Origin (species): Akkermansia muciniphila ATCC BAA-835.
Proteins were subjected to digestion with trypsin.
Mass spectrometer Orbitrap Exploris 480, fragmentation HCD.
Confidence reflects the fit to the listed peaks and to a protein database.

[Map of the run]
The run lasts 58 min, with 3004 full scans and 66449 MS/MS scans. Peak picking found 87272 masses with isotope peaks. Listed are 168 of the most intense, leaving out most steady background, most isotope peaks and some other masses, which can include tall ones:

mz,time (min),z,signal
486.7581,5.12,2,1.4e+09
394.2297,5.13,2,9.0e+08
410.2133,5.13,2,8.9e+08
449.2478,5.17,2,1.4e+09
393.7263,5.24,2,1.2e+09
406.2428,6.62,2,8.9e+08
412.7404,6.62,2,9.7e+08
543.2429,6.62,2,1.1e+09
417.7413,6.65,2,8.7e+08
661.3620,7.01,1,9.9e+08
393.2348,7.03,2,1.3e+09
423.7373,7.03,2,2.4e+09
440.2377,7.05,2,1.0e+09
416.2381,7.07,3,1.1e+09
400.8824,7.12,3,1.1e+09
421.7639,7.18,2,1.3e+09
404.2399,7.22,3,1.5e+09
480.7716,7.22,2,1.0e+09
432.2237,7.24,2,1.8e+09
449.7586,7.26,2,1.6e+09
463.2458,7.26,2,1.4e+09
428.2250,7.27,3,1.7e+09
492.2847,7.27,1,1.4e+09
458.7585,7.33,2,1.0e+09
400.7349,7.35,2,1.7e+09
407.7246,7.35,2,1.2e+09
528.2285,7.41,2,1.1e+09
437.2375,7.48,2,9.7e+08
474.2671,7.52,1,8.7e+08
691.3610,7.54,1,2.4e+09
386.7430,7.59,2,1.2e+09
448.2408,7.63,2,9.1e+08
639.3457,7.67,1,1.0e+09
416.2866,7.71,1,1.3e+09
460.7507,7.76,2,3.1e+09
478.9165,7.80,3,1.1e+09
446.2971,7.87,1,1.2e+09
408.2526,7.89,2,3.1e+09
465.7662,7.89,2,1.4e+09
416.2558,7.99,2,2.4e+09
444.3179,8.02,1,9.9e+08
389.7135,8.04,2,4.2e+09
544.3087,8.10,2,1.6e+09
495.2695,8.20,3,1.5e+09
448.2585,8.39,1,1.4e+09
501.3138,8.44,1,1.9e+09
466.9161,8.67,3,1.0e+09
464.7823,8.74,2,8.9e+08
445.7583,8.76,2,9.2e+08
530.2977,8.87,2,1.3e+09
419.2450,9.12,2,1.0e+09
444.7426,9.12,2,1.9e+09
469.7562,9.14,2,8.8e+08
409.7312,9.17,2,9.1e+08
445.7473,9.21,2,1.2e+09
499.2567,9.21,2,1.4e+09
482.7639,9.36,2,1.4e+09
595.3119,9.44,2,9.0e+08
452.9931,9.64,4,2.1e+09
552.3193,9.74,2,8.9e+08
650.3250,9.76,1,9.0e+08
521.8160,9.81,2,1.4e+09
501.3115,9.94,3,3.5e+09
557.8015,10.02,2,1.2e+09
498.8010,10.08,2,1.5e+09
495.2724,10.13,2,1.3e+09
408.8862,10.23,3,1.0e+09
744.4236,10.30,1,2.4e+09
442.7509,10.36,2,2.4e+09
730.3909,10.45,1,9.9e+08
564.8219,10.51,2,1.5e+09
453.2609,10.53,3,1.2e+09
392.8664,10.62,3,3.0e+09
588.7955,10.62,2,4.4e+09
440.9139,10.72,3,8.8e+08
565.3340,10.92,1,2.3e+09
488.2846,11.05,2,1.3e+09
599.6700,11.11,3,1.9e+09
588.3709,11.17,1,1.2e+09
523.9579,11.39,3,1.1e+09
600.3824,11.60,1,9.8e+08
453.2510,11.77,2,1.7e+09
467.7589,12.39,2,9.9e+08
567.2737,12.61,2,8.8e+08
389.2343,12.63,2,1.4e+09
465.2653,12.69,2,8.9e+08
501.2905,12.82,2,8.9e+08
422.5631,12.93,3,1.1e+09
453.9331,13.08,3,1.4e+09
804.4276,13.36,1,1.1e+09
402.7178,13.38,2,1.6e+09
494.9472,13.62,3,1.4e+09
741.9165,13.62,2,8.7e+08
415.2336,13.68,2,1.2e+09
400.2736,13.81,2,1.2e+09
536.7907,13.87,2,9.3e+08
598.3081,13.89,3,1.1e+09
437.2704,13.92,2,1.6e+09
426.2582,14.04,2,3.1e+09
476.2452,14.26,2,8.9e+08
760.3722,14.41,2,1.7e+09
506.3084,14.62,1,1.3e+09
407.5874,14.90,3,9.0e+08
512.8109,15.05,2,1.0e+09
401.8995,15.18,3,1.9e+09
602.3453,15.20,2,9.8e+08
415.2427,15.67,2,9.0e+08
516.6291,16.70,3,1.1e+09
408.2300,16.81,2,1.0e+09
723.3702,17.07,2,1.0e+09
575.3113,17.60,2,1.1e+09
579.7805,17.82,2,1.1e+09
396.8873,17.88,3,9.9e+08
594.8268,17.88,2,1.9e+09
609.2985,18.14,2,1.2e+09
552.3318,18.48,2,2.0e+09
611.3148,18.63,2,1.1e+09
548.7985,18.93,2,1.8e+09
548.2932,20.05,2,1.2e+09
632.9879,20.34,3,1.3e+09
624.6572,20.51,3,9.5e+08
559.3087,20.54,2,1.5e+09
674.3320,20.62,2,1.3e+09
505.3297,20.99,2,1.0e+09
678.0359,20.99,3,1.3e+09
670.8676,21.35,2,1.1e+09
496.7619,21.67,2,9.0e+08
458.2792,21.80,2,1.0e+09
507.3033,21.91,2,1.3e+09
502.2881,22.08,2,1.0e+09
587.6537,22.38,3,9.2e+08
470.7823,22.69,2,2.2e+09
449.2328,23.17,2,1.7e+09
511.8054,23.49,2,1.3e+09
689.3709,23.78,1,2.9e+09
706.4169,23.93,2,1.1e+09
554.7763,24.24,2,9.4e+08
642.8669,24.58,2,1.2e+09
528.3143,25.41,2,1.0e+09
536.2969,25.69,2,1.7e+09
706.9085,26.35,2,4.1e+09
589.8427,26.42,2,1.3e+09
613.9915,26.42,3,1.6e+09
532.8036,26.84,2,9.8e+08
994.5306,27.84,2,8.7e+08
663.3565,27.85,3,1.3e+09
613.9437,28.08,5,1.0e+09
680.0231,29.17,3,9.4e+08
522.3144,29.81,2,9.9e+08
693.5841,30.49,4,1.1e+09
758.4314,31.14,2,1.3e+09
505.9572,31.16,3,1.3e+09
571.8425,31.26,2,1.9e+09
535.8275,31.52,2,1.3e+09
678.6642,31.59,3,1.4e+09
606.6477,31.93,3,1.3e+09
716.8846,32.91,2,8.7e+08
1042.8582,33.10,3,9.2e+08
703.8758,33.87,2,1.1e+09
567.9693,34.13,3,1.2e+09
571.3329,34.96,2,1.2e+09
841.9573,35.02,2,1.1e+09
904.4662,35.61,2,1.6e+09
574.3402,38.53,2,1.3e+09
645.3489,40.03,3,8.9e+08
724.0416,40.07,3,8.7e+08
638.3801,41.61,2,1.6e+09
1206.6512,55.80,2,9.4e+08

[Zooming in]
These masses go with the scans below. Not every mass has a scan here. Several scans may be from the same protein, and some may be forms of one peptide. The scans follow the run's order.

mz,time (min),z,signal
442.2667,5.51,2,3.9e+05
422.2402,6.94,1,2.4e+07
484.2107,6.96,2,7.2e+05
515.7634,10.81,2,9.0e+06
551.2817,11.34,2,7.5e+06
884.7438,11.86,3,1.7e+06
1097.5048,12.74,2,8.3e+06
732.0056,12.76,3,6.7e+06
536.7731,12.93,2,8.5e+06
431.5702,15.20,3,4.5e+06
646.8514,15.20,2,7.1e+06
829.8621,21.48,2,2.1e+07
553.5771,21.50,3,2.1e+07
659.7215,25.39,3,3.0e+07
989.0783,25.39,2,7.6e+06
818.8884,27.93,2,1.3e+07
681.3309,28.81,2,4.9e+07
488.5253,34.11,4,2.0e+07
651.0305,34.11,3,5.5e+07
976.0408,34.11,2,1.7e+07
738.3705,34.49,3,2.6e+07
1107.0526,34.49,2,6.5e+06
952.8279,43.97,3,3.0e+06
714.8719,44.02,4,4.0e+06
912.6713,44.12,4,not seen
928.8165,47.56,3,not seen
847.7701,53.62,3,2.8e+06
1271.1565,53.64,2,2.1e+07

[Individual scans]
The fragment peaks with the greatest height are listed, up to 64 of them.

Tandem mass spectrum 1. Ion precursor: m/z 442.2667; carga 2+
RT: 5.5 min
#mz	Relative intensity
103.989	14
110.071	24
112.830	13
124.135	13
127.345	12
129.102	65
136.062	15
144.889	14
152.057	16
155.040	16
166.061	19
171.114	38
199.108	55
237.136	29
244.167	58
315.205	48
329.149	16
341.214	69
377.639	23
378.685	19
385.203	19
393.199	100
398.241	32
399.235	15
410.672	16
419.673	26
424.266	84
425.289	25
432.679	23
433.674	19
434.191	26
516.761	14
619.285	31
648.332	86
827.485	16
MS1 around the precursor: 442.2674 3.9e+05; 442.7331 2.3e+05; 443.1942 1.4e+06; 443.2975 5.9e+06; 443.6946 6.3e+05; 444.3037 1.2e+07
Identified fragments: y2 = 244.167, b2 = 171.114, b4 = 398.241, y1-H2O = 129.102
Assignment: GINLEIPK
Certainty: very likely, 90%
Protein: FeS assembly ATPase SufC (Amuc_0487, B2UNV5)

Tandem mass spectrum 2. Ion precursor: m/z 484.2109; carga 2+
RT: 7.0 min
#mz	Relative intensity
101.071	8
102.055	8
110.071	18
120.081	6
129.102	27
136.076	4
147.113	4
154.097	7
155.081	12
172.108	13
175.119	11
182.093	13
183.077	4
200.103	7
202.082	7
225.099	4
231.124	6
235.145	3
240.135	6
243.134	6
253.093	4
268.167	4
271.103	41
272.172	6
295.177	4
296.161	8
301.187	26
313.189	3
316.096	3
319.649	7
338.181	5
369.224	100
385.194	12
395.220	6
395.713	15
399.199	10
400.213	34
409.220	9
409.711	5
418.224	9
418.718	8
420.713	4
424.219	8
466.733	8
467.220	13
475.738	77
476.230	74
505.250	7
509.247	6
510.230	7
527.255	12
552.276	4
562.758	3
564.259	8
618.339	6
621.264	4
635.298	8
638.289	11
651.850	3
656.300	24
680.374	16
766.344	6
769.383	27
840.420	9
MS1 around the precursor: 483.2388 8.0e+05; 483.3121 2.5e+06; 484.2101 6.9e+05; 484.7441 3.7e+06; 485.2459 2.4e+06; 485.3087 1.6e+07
Identified fragments: y1 = 147.113, y5 = 564.259, y6 = 635.298, y7 = 766.344, b2 = 202.082, y1-H2O = 129.102, b3-NH3 = 316.096, Q immonium = 101.071
Assignment: SNMASSQDK
Certainty: very likely, 90%
Protein: Secreted protein (Amuc_1986, B2UNT1)
Likely co-fragmented peptide: QALEQKHD [z=2] - b2 = 200.103, y2 = 271.103, b3 = 313.189, y3 = 399.199, y4 = 527.255, y5 = 656.300, y6 = 769.383, y7 = 840.420

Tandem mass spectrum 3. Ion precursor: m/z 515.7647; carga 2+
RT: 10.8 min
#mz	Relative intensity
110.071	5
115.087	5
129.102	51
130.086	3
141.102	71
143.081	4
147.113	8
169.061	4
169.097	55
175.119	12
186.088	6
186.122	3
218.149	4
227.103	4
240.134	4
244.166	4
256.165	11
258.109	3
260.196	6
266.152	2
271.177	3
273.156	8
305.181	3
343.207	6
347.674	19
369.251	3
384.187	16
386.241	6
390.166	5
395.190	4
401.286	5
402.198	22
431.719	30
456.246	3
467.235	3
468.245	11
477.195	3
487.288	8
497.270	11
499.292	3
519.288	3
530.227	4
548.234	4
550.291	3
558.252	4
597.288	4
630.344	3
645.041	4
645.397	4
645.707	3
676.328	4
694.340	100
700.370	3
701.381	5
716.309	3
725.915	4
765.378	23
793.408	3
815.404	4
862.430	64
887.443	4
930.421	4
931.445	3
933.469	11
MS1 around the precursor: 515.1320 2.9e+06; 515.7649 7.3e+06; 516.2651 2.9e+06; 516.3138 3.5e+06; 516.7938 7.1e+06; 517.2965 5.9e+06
Identified fragments: y1 = 147.113, y2 = 218.149, y3 = 305.181, y4 = 468.245, y5 = 597.288, y6 = 694.340, y6^2 = 347.674, y7 = 765.378, y8 = 862.430, y8^2 = 431.719, y9 = 933.469, y9^2 = 467.235, b2 = 169.097, b3 = 266.152, y1-H2O = 129.102, y1-NH3 = 130.086, y6-H2O = 676.328, a2 = 141.102, int. PE = 227.103, int. APA = 240.134, int. PEY = 390.166, int. PAPE = 395.190, int. PEYS = 477.195, int. PEYSA = 548.234, int. PAPEY = 558.252
Assignment: PAPAPEYSAK
Certainty: near certain, 99%
Protein: Secreted protein (Amuc_1986, B2UNT1)

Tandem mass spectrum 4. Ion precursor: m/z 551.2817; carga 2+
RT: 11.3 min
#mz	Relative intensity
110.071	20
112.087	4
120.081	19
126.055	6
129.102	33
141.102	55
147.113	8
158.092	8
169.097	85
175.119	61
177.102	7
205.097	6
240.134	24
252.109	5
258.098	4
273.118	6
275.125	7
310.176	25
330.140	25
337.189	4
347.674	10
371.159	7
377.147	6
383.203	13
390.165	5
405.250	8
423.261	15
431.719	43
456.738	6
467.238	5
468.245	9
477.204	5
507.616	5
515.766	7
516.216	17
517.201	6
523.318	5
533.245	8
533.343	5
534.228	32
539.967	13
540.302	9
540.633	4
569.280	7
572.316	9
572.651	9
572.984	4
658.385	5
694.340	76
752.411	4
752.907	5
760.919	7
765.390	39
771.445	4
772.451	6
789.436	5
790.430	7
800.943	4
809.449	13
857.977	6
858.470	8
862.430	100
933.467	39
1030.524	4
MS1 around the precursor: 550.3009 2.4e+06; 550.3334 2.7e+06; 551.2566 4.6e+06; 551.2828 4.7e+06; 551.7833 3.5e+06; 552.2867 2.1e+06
Compared with scan 3, this peptide measures about 71.03 Da heavier. Recurring here: scan 3's y1, y4, y6, y6^2, y8, y8^2, y9 and y9^2. Shifted by that mass: that scan's b2 to 240.134 (b3 here), b3 to 337.189 (b4 here).
Identified fragments: y1 = 147.113, y4 = 468.245, y6 = 694.340, y6^2 = 347.674, y8 = 862.430, y8^2 = 431.719, y9 = 933.467, y9^2 = 467.238, y10 = 1030.524, y10^2 = 515.766, b2 = 169.097, b3 = 240.134, b4 = 337.189, y1-H2O = 129.102, a2 = 141.102, int. PEY = 390.165
Assignment: APAPAPEYSAK
Certainty: near certain, 99%
Protein: Secreted protein (Amuc_1986, B2UNT1)

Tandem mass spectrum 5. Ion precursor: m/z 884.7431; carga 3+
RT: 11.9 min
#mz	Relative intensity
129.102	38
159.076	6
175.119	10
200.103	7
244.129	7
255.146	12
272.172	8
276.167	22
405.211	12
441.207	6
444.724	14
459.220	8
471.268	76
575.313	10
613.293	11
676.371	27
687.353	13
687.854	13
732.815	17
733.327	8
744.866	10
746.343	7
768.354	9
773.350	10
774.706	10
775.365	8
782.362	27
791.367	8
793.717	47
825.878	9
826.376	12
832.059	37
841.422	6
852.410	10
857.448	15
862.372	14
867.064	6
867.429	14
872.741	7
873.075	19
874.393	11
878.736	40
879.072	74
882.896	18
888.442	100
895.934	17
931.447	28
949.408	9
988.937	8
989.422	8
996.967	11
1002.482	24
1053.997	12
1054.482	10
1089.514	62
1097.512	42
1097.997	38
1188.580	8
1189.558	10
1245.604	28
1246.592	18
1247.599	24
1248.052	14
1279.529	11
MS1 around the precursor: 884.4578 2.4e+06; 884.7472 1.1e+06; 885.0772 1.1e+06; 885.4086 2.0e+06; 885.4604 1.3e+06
Identified fragments: y1 = 175.119, y2 = 276.167, y3 = 405.211, y5 = 575.313, y6 = 676.371, y8 = 888.442, y8^2 = 444.724, y9 = 1002.482, y10 = 1089.514, y11 = 1188.580, y12 = 1245.604, y13^2 = 687.353, y14^2 = 744.866, y16^2 = 852.410, y17^2 = 895.934, y18^2 = 931.447, y19^2 = 996.967, y20^2 = 1053.997, y21^2 = 1097.512, y23^3 = 793.717, y24^2 = 1247.599, y24^3 = 832.059, b2 = 159.076, b5 = 459.220, b9 = 862.372, b10 = 949.408, b13 = 1279.529, b15^2 = 732.815, b16^2 = 782.362, b17^2 = 825.878, b18^2 = 882.896, b20^2 = 988.937, y4-NH3^2 = 244.129, b5-H2O = 441.207, b16-H2O^2 = 773.350, b18-NH3^2 = 874.393, p-H2O^3 = 878.736, p-NH3^3 = 879.072, y13^2 isotope = 687.854, b17^2 isotope = 826.376
Assignment: GTN[Deamidated]GKSNMASSQDKGVSNPDTAVETR
Certainty: very likely, 90%
Alternatives: GTNGKSN[Deamidated]MASSQDKGVSNPDTAVETR, long shot, 5%
Protein: Secreted protein (Amuc_1986, B2UNT1)

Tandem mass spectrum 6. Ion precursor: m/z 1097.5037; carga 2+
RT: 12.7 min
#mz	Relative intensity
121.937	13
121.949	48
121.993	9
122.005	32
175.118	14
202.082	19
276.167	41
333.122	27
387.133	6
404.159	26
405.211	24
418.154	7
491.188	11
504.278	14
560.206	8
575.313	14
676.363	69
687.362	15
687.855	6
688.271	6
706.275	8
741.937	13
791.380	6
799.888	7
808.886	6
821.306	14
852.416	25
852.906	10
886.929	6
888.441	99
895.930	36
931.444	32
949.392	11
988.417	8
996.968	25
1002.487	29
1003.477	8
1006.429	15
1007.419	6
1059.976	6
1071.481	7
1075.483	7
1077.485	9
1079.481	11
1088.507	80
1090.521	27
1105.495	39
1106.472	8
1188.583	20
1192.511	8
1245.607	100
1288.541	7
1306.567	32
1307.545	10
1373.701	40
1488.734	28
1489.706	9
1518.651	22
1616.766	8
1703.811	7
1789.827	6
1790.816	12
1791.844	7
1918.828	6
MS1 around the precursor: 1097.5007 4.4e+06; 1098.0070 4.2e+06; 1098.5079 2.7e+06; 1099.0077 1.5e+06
Relative to scan 2, this peptide measures about 1226.59 Da heavier. Shared peaks include scan 2's b2. Shifted by that mass: scan 2's y1 to 1373.701 (y13 here), y5 to 1790.816 (y17 here).
Identified fragments: y1 = 175.118, y2 = 276.167, y3 = 405.211, y4 = 504.278, y5 = 575.313, y6 = 676.363, y7 = 791.380, y8 = 888.441, y9 = 1002.487, y11 = 1188.583, y12 = 1245.607, y13 = 1373.701, y13^2 = 687.362, y14 = 1488.734, y15 = 1616.766, y15^2 = 808.886, y16 = 1703.811, y16^2 = 852.416, y17 = 1790.816, y17^2 = 895.930, y18^2 = 931.444, y19^2 = 996.968, b2 = 202.082, b3 = 333.122, b4 = 404.159, b5 = 491.188, b7 = 706.275, b8 = 821.306, b9 = 949.392, b10 = 1006.429, b11 = 1105.495, b12 = 1192.511, b13 = 1306.567, b15 = 1518.651, b18 = 1789.827, b19 = 1918.828, y15-H2O^2 = 799.888, y17-H2O^2 = 886.929, b4-NH3 = 387.133, b6-H2O = 560.206, b7-H2O = 688.271, b10-H2O = 988.417, b13-H2O = 1288.541, p-H2O^2 = 1088.507, int. SSQD = 418.154
Assignment: SNMASSQDKGVSNPDTAVETR
Certainty: near certain, 99%
Protein: Secreted protein (Amuc_1986, B2UNT1)

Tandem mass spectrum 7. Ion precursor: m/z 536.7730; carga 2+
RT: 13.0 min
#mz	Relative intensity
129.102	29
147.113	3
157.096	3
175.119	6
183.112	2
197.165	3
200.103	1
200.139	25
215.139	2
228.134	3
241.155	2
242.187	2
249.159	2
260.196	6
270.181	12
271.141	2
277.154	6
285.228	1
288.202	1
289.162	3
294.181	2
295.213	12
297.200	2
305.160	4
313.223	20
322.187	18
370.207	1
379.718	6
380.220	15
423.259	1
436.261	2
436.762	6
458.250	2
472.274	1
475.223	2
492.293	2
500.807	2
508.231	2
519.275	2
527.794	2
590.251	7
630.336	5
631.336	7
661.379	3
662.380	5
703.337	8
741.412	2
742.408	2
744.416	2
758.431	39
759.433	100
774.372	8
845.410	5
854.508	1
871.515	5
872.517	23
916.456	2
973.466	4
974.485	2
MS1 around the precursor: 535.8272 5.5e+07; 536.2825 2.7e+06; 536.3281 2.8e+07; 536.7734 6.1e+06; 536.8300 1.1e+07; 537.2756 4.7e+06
Identified fragments: y1 = 175.119, y2 = 289.162, y4 = 475.223, y5 = 590.251, y6 = 703.337, y7 = 774.372, y8 = 845.410, y9 = 916.456, y10 = 973.466, b2 = 157.096, b3 = 228.134, b5 = 370.207, a2 = 129.102, a3 = 200.139, int. GAA = 200.103, int. GAAA = 271.141
Assignment: VGAAALDADNR
Certainty: near certain, 99%
Protein: CMP/dCMP deaminase zinc-binding (Amuc_0340, B2UMX3)
Likely co-fragmented peptide: AKLPGFRPGK [z=2] - y1 = 147.113, b3 = 313.223, y6 = 661.379, y7 = 758.431, y8 = 871.515

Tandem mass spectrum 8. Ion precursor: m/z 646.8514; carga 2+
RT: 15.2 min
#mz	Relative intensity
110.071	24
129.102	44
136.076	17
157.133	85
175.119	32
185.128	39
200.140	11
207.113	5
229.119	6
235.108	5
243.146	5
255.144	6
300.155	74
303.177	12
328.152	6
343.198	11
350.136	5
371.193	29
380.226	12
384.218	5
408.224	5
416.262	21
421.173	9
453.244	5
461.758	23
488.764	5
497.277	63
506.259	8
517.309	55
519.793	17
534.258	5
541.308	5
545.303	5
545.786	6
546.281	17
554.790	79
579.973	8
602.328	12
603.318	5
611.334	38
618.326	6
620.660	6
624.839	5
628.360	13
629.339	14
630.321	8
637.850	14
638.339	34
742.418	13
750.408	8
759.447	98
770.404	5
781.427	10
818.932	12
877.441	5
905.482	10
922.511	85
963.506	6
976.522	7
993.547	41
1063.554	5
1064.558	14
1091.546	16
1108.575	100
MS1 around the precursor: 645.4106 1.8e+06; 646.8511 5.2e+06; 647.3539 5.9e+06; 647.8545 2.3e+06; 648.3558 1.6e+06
Identified fragments: y1 = 175.119, y2 = 303.177, y3 = 416.262, y4 = 517.309, y6 = 759.447, y6^2 = 380.226, y7 = 922.511, y7^2 = 461.758, y8 = 993.547, y8^2 = 497.277, y9 = 1108.575, y9^2 = 554.790, y10^2 = 611.334, b2 = 185.128, b3 = 300.155, b4 = 371.193, b5 = 534.258, b8 = 877.441, y6-NH3 = 742.418, y7-NH3 = 905.482, y7-NH3^2 = 453.244, y8-NH3 = 976.522, y8-NH3^2 = 488.764, y9-NH3 = 1091.546, y9-H2O^2 = 545.786, y9-NH3^2 = 546.281, y10-H2O^2 = 602.328, a2 = 157.133, a4 = 343.198, a5 = 506.259, p-H2O^2 = 637.850, p-NH3^2 = 638.339, int. AY-CO = 207.113, int. LD = 229.119, int. AY = 235.108, int. NK = 243.146, int. DAY = 350.136, Y immonium = 136.076
Assignment: ALDAYNKTLQR
Certainty: near certain, 99%
Protein: Secreted protein (Amuc_1986, B2UNT1)

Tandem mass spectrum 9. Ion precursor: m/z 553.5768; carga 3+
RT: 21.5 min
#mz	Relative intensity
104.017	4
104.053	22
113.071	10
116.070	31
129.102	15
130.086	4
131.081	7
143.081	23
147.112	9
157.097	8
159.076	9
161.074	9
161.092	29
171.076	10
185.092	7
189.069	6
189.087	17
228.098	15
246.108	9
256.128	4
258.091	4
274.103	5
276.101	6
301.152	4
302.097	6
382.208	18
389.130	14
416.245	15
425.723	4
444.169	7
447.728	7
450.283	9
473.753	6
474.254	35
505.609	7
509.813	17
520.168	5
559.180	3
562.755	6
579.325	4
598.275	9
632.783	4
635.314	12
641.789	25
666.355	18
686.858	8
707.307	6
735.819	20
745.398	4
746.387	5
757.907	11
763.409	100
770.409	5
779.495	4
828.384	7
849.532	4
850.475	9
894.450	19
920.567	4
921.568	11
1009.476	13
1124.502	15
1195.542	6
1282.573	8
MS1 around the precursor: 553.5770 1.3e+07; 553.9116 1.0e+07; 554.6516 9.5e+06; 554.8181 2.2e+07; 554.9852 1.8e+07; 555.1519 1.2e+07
Identified fragments: y1 = 147.112, y3 = 450.283, y4 = 579.325, y5 = 666.355, y6 = 763.409, y6^2 = 382.208, y7 = 894.450, y7^2 = 447.728, y8 = 1009.476, y9 = 1124.502, y9^2 = 562.755, y10 = 1195.542, y10^2 = 598.275, y11 = 1282.573, y11^2 = 641.789, y12^2 = 707.307, y13^2 = 735.819, b2 = 189.087, b3 = 246.108, y1-H2O = 129.102, y1-NH3 = 130.086, y6-H2O = 745.398, y6-NH3 = 746.387, y11-H2O^2 = 632.783, b2-H2O = 171.076, b3-H2O = 228.098, a2 = 161.092, int. TG-CO = 131.081, int. PS-CO = 157.097, int. TG = 159.076, int. GM-CO = 161.074, int. PS = 185.092, int. GM = 189.069, int. GMS-H2O = 258.091, int. SAD = 274.103, int. GMS = 276.101, int. ADD = 302.097, int. SADD = 389.130, M immonium = 104.053
Assignment: STGMSADDMPSEFRK
Certainty: near certain, 99%
Protein: Secreted protein (Amuc_1986, B2UNT1)

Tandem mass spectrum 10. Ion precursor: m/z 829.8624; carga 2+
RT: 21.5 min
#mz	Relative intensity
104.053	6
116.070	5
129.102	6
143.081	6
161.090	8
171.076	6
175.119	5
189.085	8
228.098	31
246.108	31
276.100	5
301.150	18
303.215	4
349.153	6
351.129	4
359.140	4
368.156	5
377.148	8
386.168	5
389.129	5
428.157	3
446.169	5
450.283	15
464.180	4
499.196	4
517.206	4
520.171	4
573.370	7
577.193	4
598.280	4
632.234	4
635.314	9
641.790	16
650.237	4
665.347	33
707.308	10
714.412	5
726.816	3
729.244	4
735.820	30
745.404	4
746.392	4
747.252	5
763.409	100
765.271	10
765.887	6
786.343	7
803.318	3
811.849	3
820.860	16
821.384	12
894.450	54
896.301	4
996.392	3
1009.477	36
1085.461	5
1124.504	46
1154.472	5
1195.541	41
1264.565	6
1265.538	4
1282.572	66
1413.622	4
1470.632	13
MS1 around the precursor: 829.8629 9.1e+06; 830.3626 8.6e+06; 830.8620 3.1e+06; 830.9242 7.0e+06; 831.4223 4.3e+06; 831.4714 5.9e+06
Same neutral mass as scan 9, at another charge and at about the same time. Recurring here: that scan's y8, y9, y10, y10^2, y11, y11^2, y12^2 and y13^2.
Identified fragments: y2 = 303.215, y3 = 450.283, y6 = 763.409, y7 = 894.450, y8 = 1009.477, y9 = 1124.504, y10 = 1195.541, y10^2 = 598.280, y11 = 1282.572, y11^2 = 641.790, y12 = 1413.622, y12^2 = 707.308, y13 = 1470.632, y13^2 = 735.820, y14^2 = 786.343, b2 = 189.085, b3 = 246.108, b4 = 377.148, b5 = 464.180, b8 = 765.271, y1-H2O = 129.102, y6-H2O = 745.404, y11-H2O = 1264.565, y11-NH3 = 1265.538, y13-H2O^2 = 726.816, b2-H2O = 171.076, b3-H2O = 228.098, b4-H2O = 359.140, b5-H2O = 446.169, b6-H2O = 517.206, b7-H2O = 632.234, a2 = 161.090, a4 = 349.153, p-H2O^2 = 820.860, int. GMS = 276.100, int. SADD = 389.129, M immonium = 104.053
Assignment: STGMSADDMPSEFRK
Certainty: near certain, 99%
Protein: Secreted protein (Amuc_1986, B2UNT1)

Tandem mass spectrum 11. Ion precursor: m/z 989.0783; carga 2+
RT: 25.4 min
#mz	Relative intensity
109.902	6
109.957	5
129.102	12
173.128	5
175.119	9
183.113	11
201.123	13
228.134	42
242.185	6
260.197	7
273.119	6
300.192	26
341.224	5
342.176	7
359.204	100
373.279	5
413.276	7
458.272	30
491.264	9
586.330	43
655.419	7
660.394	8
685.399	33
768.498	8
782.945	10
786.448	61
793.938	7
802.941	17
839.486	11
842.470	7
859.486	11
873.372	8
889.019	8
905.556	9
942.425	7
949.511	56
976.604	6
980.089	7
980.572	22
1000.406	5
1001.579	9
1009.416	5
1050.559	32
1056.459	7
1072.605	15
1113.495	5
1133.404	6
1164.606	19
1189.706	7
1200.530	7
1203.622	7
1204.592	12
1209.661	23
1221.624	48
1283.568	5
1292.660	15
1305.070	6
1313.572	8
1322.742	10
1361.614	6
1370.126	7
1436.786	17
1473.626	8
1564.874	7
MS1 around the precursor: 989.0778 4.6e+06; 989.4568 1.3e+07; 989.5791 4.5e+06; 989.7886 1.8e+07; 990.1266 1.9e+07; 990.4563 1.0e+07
Identified fragments: y2 = 260.197, y3 = 373.279, y6 = 660.394, y10 = 1072.605, y11 = 1209.661, y12 = 1322.742, y13 = 1436.786, y14 = 1564.874, y14^2 = 782.945, y15^2 = 839.486, y16^2 = 889.019, b2 = 201.123, b3 = 300.192, b4 = 413.276, b6 = 655.419, b7 = 768.498, b8 = 905.556, b11 = 1189.706, b15^2 = 802.941, b16^2 = 859.486, y1-H2O = 129.102, y2-H2O = 242.185, b2-H2O = 183.113, b15-H2O^2 = 793.938, a2 = 173.128, p-NH3^2 = 980.572, int. NVQ = 342.176
Assignment: SLVIKNLHANVQGTEILK
Certainty: near certain, 99%
Protein: FeS assembly ATPase SufC (Amuc_0487, B2UNV5)
Likely co-fragmented peptide: GAVLDSDFHNGSTGDSNAGNTYTVQVPSR [z=3] - y1 = 175.119, b3 = 228.134, y3 = 359.204, y4 = 458.272, y5 = 586.330, y6 = 685.399, y7 = 786.448, b9 = 942.425, y8 = 949.511, y9 = 1050.559, b11 = 1113.495, y10 = 1164.606, b12 = 1200.530, y11 = 1221.624, y12 = 1292.660, b15 = 1473.626

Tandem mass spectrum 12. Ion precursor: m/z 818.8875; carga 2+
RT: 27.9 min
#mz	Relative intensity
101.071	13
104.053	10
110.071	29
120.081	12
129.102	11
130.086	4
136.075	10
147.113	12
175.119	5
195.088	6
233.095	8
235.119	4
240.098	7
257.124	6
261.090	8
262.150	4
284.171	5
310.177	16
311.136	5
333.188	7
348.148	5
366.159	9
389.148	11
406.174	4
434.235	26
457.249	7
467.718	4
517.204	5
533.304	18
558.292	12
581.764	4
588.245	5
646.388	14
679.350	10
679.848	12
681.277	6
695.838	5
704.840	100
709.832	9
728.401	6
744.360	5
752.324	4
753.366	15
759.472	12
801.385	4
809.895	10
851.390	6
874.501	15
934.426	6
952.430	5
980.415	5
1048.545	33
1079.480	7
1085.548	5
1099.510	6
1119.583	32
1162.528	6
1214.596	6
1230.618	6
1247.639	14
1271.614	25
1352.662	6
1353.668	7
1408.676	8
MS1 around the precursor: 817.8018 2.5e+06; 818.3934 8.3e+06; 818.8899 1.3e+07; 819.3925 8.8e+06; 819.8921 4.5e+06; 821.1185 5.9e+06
Identified fragments: y1 = 147.113, y2 = 310.177, y3 = 457.249, y4 = 558.292, y6 = 728.401, y9 = 1085.548, y10 = 1214.596, y11 = 1271.614, y12 = 1408.676, y12^2 = 704.840, y13^2 = 753.366, b3 = 366.159, b9 = 980.415, b10 = 1079.480, y1-H2O = 129.102, y1-NH3 = 130.086, y12-H2O^2 = 695.838, y13-H2O^2 = 744.360, b3-H2O = 348.148, b11-H2O = 1162.528, b11-H2O^2 = 581.764, int. HG = 195.088, int. PH = 235.119, int. FY = 311.136, M immonium = 104.053, H immonium = 110.071, F immonium = 120.081, Y immonium = 136.075
Assignment: MPHGEELDAVTFYK
Certainty: near certain, 99%
Protein: FeS assembly ATPase SufC (Amuc_0487, B2UNV5)

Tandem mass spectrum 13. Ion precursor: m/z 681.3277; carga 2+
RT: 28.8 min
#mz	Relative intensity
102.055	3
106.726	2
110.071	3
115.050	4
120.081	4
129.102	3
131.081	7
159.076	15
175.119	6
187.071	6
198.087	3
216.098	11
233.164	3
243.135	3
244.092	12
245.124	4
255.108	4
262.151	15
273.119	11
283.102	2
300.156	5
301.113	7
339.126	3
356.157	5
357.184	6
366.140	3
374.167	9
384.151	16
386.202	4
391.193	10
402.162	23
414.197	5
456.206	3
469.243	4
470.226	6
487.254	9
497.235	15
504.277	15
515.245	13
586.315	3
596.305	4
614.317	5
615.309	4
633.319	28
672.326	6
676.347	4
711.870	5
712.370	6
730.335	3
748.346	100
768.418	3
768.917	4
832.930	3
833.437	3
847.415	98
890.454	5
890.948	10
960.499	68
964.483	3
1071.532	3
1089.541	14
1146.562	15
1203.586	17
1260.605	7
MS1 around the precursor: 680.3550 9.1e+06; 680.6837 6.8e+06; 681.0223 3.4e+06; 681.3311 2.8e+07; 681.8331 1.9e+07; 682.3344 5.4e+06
Identified fragments: y1 = 175.119, y2 = 262.151, y3 = 391.193, y4 = 504.277, y5 = 633.319, y6 = 748.346, y7 = 847.415, y8 = 960.499, y9 = 1089.541, y10 = 1146.562, y11 = 1203.586, y12 = 1260.605, b2 = 159.076, b3 = 216.098, b4 = 273.119, b5 = 402.162, b6 = 515.245, b7 = 614.317, y2-NH3 = 245.124, y3-NH3 = 374.167, y4-NH3 = 487.254, y5-H2O = 615.309, y6-H2O = 730.335, y9-H2O = 1071.532, b3-H2O = 198.087, b4-H2O = 255.108, b5-H2O = 384.151, b6-H2O = 497.235, b7-H2O = 596.305, a2 = 131.081, a7 = 586.315, p-H2O^2 = 672.326, int. GG = 115.050, int. GE = 187.071, int. EL = 243.135, int. GGE = 244.092, int. GEL = 300.156, int. GGGE = 301.113, E immonium = 102.055
Assignment: TGGGELVDELESR
Certainty: very likely, 90%
Protein: FeS assembly ATPase SufC (Amuc_0487, B2UNV5)

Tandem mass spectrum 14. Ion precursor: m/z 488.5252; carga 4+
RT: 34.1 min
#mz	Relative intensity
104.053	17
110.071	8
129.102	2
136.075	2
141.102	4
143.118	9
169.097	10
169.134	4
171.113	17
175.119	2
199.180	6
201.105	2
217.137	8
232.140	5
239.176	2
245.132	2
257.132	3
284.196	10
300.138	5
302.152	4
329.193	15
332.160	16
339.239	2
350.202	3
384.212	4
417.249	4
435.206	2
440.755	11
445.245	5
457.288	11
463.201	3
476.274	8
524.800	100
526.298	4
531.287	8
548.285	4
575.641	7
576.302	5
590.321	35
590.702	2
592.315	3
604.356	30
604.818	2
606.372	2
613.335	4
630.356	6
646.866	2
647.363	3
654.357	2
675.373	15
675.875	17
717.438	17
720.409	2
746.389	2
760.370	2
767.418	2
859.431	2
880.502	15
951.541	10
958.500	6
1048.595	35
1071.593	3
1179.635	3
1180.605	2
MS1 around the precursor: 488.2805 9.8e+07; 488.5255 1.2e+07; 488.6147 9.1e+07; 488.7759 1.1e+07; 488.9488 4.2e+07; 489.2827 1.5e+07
Identified fragments: y1 = 175.119, y2 = 232.140, y5 = 531.287, y6 = 630.356, y7 = 767.418, y7^2 = 384.212, y12^3 = 445.245, y15^3 = 575.641, y16^3 = 613.335, a2 = 199.180, H immonium = 110.071, Y immonium = 136.075
Assignment: LLDYIRPDVVHVLADGR
Certainty: very likely, 90%
Protein: FeS assembly ATPase SufC (Amuc_0487, B2UNV5)
Likely co-fragmented peptide: IGIMPAYIFKPGR [z=3] - b2 = 171.113, b3 = 284.196, y3 = 329.193, y4 = 457.288, y5 = 604.356, y6 = 717.438, b7 = 746.389, y7 = 880.502, y8 = 951.541, y9 = 1048.595, y10 = 1179.635

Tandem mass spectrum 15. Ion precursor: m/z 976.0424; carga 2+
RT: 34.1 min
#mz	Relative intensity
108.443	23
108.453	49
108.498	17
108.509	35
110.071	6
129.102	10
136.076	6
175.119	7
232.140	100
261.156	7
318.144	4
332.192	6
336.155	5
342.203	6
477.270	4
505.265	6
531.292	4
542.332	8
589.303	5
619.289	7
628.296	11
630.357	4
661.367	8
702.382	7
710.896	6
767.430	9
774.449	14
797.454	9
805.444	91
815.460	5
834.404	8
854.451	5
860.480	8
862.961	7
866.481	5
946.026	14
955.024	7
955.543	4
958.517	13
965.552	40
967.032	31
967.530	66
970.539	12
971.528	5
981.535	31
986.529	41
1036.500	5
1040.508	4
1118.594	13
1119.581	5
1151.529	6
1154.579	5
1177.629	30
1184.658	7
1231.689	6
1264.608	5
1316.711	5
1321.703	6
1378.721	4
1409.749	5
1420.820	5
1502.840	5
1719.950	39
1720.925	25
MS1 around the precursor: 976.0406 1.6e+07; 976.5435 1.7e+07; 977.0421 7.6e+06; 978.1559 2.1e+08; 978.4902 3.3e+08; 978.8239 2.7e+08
Same neutral mass as scan 14, at another charge and at about the same time. Shared peaks include scan 14's y1, y2, y5 and y6.
Identified fragments: y1 = 175.119, y2 = 232.140, y5 = 531.292, y6 = 630.357, y8 = 866.481, y9 = 965.552, y11 = 1177.629, y14^2 = 805.444, y15^2 = 862.961, b3 = 342.203, b4 = 505.265, b6 = 774.449, b8 = 986.529, b10 = 1184.658, b11 = 1321.703, b11^2 = 661.367, b12^2 = 710.896, b15 = 1719.950, b15^2 = 860.480, y12-NH3 = 1316.711, y15-NH3^2 = 854.451, b12-NH3^2 = 702.382, a4 = 477.270, p-H2O^2 = 967.032, p-NH3^2 = 967.530, H immonium = 110.071, Y immonium = 136.076
Assignment: LLDYIRPDVVHVLADGR
Certainty: near certain, 99%
Protein: FeS assembly ATPase SufC (Amuc_0487, B2UNV5)

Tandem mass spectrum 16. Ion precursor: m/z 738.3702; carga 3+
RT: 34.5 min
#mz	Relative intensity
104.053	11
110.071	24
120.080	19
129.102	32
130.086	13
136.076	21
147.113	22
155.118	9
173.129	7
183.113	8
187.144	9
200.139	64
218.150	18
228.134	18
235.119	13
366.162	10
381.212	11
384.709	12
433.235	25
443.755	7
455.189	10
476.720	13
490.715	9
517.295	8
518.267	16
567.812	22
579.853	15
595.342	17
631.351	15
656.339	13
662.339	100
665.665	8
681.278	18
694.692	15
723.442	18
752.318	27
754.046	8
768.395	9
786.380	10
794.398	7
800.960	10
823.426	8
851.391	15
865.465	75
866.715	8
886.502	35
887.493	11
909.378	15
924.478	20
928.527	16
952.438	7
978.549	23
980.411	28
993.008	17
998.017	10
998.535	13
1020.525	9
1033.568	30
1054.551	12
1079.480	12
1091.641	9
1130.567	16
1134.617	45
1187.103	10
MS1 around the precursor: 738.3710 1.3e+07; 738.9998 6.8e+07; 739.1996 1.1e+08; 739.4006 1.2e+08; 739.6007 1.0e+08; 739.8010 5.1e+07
Relative to scan 12, the neutral mass is about 576.33 Da heavier. The peaks in common include that scan's b3, b9, b10 and y1. Moved by the same mass, divided by the ion's charge: that scan's y2 to 886.502 (y7 here), y3 to 1033.568 (y8 here), y4 to 1134.617 (y9 here), y12^2 to 993.008 (y17^2 here).
Identified fragments: y1 = 147.113, y2 = 218.150, y3 = 381.212, y5 = 595.342, y6 = 723.442, y7 = 886.502, y7^2 = 443.755, y8 = 1033.568, y8^2 = 517.295, y9 = 1134.617, y9^2 = 567.812, y16^2 = 924.478, y17^2 = 993.008, y17^3 = 662.339, y18^3 = 694.692, b3 = 366.162, b8 = 909.378, b8^2 = 455.189, b9 = 980.411, b9^2 = 490.715, b10 = 1079.480, y1-H2O = 129.102, y1-NH3 = 130.086, y2-H2O = 200.139, b15-H2O^2 = 851.391, int. PH = 235.119, M immonium = 104.053, H immonium = 110.071, F immonium = 120.080, Y immonium = 136.076
Assignment: MPHGEELDAVTFYKTLYAK
Certainty: near certain, 99%
Protein: FeS assembly ATPase SufC (Amuc_0487, B2UNV5)
Likely co-fragmented peptide: NIGYLTDVHPKDAPGEKPSAPIADLILPHLGANTR [z=5] - b2 = 228.134, y5 = 518.267, y6 = 631.351, y8 = 865.465, y9 = 978.549

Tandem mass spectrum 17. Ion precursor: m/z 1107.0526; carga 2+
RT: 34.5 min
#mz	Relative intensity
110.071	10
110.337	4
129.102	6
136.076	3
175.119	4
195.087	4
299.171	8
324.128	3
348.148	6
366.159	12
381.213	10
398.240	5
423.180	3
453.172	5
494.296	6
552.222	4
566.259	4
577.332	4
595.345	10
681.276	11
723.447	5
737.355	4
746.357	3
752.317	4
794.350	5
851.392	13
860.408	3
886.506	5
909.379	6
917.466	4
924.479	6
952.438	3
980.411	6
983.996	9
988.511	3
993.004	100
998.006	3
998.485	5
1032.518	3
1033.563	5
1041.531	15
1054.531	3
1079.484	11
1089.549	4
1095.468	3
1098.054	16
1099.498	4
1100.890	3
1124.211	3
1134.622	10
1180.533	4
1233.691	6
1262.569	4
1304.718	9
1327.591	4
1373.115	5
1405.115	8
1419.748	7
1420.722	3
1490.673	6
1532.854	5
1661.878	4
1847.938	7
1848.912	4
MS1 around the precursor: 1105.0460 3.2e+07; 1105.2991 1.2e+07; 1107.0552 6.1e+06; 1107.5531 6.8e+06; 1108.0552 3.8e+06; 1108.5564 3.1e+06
The same neutral mass as scan 16, at another charge and at about the same time. Shared peaks include that scan's y3, y5, y6, y7, y8, y9, y16^2 and y17^2.
Identified fragments: y3 = 381.213, y4 = 494.296, y5 = 595.345, y6 = 723.447, y7 = 886.506, y8 = 1033.563, y9 = 1134.622, y10 = 1233.691, y11 = 1304.718, y12 = 1419.748, y13 = 1532.854, y14 = 1661.878, y16 = 1847.938, y16^2 = 924.479, y17^2 = 993.004, y18^2 = 1041.531, b3 = 366.159, b4 = 423.180, b5 = 552.222, b6 = 681.276, b7 = 794.350, b8 = 909.379, b9 = 980.411, b10 = 1079.484, b11 = 1180.533, b12 = 1327.591, b13 = 1490.673, b15^2 = 860.408, b17^2 = 998.485, y1-H2O = 129.102, y5-H2O = 577.332, y17-H2O^2 = 983.996, y18-H2O^2 = 1032.518, b3-H2O = 348.148, b15-H2O^2 = 851.392, p-H2O^2 = 1098.054, int. HG = 195.087, int. HGE = 324.128, int. HGEE = 453.172, H immonium = 110.071, Y immonium = 136.076
Assignment: MPHGEELDAVTFYKTLYAK
Certainty: near certain, 99%
Protein: FeS assembly ATPase SufC (Amuc_0487, B2UNV5)

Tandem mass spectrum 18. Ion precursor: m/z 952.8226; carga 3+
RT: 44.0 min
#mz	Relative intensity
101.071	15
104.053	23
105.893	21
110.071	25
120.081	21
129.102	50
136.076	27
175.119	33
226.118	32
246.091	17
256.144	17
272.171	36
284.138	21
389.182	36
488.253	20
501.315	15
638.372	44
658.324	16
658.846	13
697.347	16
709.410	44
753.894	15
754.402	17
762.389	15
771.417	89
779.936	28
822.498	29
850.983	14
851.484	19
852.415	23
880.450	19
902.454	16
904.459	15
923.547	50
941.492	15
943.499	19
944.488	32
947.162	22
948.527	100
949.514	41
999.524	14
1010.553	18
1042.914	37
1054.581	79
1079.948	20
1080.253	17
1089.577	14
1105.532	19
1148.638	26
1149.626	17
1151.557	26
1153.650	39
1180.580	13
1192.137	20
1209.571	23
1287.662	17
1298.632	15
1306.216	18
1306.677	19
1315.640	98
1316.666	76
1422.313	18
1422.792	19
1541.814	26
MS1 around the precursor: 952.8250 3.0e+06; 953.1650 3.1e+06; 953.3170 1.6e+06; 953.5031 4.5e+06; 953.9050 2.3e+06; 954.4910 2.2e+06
Identified fragments: y1 = 175.119, y5 = 501.315, y6 = 638.372, y7 = 709.410, y8 = 822.498, y9 = 923.547, y10 = 1054.581, y11 = 1153.650, y14 = 1541.814, y14^2 = 771.417, y21^2 = 1148.638, b2 = 246.091, b12 = 1315.640, b12^2 = 658.324, b15^2 = 852.415, int. PQ = 226.118, int. PQY = 389.182, int. PQYV = 488.253, Q immonium = 101.071, M immonium = 104.053, H immonium = 110.071, Y immonium = 136.076
Assignment: MNNNSSSTRLPIPQYVMTLAHAAALR
Certainty: very likely, 90%
Protein: CMP/dCMP deaminase zinc-binding (Amuc_0340, B2UMX3)

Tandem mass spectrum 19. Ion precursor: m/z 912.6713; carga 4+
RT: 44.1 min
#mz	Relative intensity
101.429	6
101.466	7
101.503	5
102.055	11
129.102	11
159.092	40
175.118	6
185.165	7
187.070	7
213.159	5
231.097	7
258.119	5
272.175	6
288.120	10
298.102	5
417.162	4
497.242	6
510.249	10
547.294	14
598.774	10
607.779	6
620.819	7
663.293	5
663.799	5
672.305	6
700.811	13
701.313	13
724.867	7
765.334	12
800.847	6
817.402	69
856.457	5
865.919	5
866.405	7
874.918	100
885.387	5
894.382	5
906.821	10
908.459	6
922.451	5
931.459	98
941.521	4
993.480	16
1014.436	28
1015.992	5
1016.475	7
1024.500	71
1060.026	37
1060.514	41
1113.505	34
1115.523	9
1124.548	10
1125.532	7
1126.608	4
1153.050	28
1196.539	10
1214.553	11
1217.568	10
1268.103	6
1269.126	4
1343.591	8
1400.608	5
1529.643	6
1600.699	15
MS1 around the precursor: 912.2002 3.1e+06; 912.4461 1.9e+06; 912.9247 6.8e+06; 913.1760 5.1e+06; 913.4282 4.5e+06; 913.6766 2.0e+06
Identified fragments: y1 = 175.118, y4 = 547.294, y8 = 993.480, y8^2 = 497.242, y12^2 = 724.867, y14^2 = 817.402, y15^2 = 874.918, y16^2 = 931.459, y17^2 = 1024.500, y18^2 = 1060.026, y19^2 = 1124.548, y20^2 = 1153.050, y21^2 = 1217.568, y22^2 = 1268.103, b2 = 213.159, b5 = 510.249, b8 = 885.387, b9 = 1014.436, b10 = 1113.505, b11 = 1214.553, b11^2 = 607.779, b12 = 1343.591, b12^2 = 672.305, b13 = 1400.608, b13^2 = 700.811, b14 = 1529.643, b14^2 = 765.334, b15 = 1600.699, b15^2 = 800.847, y15-H2O^2 = 865.919, y15-NH3^2 = 866.405, y16-H2O^2 = 922.451, y17-NH3^2 = 1015.992, y19-H2O^2 = 1115.523, b11-H2O = 1196.539, b11-H2O^2 = 598.774, b12-H2O^2 = 663.293, a2 = 185.165, int. EG = 187.070, int. TE = 231.097, int. TEG = 288.120, int. TEGE = 417.162, E immonium = 102.055, W immonium = 159.092, b12-H2O^2 isotope = 663.799, b13^2 isotope = 701.313
Assignment: VLCGHPDYEVTEGEAWLDGQNLLDMSIDERSR
Certainty: near certain, 99%
Protein: FeS assembly ATPase SufC (Amuc_0487, B2UNV5)

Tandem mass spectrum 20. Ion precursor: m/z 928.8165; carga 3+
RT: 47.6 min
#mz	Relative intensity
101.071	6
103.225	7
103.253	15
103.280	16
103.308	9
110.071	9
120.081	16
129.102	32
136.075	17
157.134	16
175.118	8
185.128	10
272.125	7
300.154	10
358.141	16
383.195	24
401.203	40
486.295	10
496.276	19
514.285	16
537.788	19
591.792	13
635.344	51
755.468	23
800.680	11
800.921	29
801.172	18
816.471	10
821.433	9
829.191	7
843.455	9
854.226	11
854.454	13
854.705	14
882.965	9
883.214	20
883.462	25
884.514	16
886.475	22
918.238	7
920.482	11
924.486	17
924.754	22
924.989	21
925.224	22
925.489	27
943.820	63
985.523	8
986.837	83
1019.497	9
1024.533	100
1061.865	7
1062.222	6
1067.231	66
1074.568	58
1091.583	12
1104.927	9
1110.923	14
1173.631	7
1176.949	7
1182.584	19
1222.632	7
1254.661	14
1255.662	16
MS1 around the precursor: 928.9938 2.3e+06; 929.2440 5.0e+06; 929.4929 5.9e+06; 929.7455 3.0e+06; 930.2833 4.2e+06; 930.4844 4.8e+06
Identified fragments: y1 = 175.118, y7 = 821.433, y10 = 1074.568, y10^2 = 537.788, y11 = 1173.631, b8 = 816.471, b11 = 1254.661, Q immonium = 101.071, F immonium = 120.081, Y immonium = 136.075, b11 isotope = 1255.662
Assignment: SRAGLFLAFQYPMEVPGVSNANFLR
Certainty: very likely, 90%
Protein: FeS assembly ATPase SufC (Amuc_0487, B2UNV5)

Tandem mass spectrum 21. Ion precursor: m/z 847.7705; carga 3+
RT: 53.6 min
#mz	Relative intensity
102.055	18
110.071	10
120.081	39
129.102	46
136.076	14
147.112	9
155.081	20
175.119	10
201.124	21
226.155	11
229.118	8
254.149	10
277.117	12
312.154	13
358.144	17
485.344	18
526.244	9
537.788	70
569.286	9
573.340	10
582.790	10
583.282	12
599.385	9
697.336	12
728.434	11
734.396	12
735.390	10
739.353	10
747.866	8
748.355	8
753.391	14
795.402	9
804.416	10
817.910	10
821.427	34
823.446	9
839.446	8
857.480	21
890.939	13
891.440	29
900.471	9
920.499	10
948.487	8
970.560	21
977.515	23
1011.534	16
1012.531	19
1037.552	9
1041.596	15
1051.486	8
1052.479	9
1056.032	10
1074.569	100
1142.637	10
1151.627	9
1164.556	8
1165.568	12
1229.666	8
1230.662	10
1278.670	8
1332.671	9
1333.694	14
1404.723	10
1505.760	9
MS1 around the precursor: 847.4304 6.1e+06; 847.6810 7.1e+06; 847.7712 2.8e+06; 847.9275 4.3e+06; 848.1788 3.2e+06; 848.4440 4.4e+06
Against scan 20, this peptide measures about 243.14 Da lighter. The peaks in common include scan 20's y1, y7, y10 and y10^2. Moved by the same mass: scan 20's b8 to 573.340 (b6 here), b11 to 1011.534 (b9 here).
Identified fragments: y1 = 175.119, y6 = 734.396, y7 = 821.427, y8 = 920.499, y9 = 977.515, y10 = 1074.569, y10^2 = 537.788, b6 = 573.340, b9 = 1011.534, int. VPG = 254.149, int. PME = 358.144, E immonium = 102.055, F immonium = 120.081, Y immonium = 136.076, b9 isotope = 1012.531
Assignment: AGLFLAFQYPMEVPGVSNANFLR
Certainty: very likely, 90%
Protein: FeS assembly ATPase SufC (Amuc_0487, B2UNV5)
Likely co-fragmented peptide: FKKEMEEELLDTLFETACSTALEENPKLK [z=4] - y1 = 147.112, y4 = 485.344, y5 = 599.385, y6 = 728.434, y8 = 970.560, y9 = 1041.596, y10 = 1142.637, b9 = 1164.556

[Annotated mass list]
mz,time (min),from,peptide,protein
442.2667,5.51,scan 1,GINLEIPK,FeS assembly ATPase SufC (B2UNV5)
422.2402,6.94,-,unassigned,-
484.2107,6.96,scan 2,SNMASSQDK,Secreted protein (B2UNT1)
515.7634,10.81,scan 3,PAPAPEYSAK,Secreted protein (B2UNT1)
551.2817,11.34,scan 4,APAPAPEYSAK,Secreted protein (B2UNT1)
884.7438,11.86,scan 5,GTN[Deamidated]GKSNMASSQDKGVSNPDTAVETR (site uncertain),Secreted protein (B2UNT1)
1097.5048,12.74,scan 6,SNMASSQDKGVSNPDTAVETR,Secreted protein (B2UNT1)
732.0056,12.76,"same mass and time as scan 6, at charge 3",SNMASSQDKGVSNPDTAVETR,Secreted protein (B2UNT1)
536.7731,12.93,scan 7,VGAAALDADNR,CMP/dCMP deaminase zinc-binding (B2UMX3)
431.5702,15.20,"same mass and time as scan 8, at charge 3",ALDAYNKTLQR,Secreted protein (B2UNT1)
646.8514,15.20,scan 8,ALDAYNKTLQR,Secreted protein (B2UNT1)
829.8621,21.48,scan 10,STGMSADDMPSEFRK,Secreted protein (B2UNT1)
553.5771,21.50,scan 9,STGMSADDMPSEFRK,Secreted protein (B2UNT1)
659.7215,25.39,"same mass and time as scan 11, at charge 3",SLVIKNLHANVQGTEILK,FeS assembly ATPase SufC (B2UNV5)
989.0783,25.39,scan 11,SLVIKNLHANVQGTEILK,FeS assembly ATPase SufC (B2UNV5)
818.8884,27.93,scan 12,MPHGEELDAVTFYK,FeS assembly ATPase SufC (B2UNV5)
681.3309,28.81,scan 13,TGGGELVDELESR,FeS assembly ATPase SufC (B2UNV5)
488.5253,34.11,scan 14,LLDYIRPDVVHVLADGR,FeS assembly ATPase SufC (B2UNV5)
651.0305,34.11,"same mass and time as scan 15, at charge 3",LLDYIRPDVVHVLADGR,FeS assembly ATPase SufC (B2UNV5)
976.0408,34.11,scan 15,LLDYIRPDVVHVLADGR,FeS assembly ATPase SufC (B2UNV5)
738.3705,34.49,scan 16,MPHGEELDAVTFYKTLYAK,FeS assembly ATPase SufC (B2UNV5)
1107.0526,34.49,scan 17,MPHGEELDAVTFYKTLYAK,FeS assembly ATPase SufC (B2UNV5)
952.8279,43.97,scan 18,MNNNSSSTRLPIPQYVMTLAHAAALR,CMP/dCMP deaminase zinc-binding (B2UMX3)
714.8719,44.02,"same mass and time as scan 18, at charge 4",MNNNSSSTRLPIPQYVMTLAHAAALR,CMP/dCMP deaminase zinc-binding (B2UMX3)
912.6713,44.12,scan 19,VLCGHPDYEVTEGEAWLDGQNLLDMSIDERSR,FeS assembly ATPase SufC (B2UNV5)
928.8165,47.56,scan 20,SRAGLFLAFQYPMEVPGVSNANFLR,FeS assembly ATPase SufC (B2UNV5)
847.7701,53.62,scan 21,AGLFLAFQYPMEVPGVSNANFLR,FeS assembly ATPase SufC (B2UNV5)
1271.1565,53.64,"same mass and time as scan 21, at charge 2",AGLFLAFQYPMEVPGVSNANFLR,FeS assembly ATPase SufC (B2UNV5)

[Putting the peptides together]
- Scans 1, 11, 12, 13, 14, 15, 16, 17, 19, 20 and 21: 9 peptides of FeS assembly ATPase SufC (Amuc_0487, B2UNV5). These scans cover residues 2-27, 47-101, 108-126, 206-222 and 226-238 of its 252 residues.
- Scans 2, 3, 4, 5, 6, 8, 9 and 10: 7 peptides of Secreted protein (Amuc_1986, B2UNT1). These scans cover residues 20-30, 162-187 and 192-217 of its 217 residues.
- Scans 7 and 18: 2 peptides of CMP/dCMP deaminase zinc-binding (Amuc_0340, B2UMX3). These scans cover residues 1-26 and 34-44 of its 155 residues.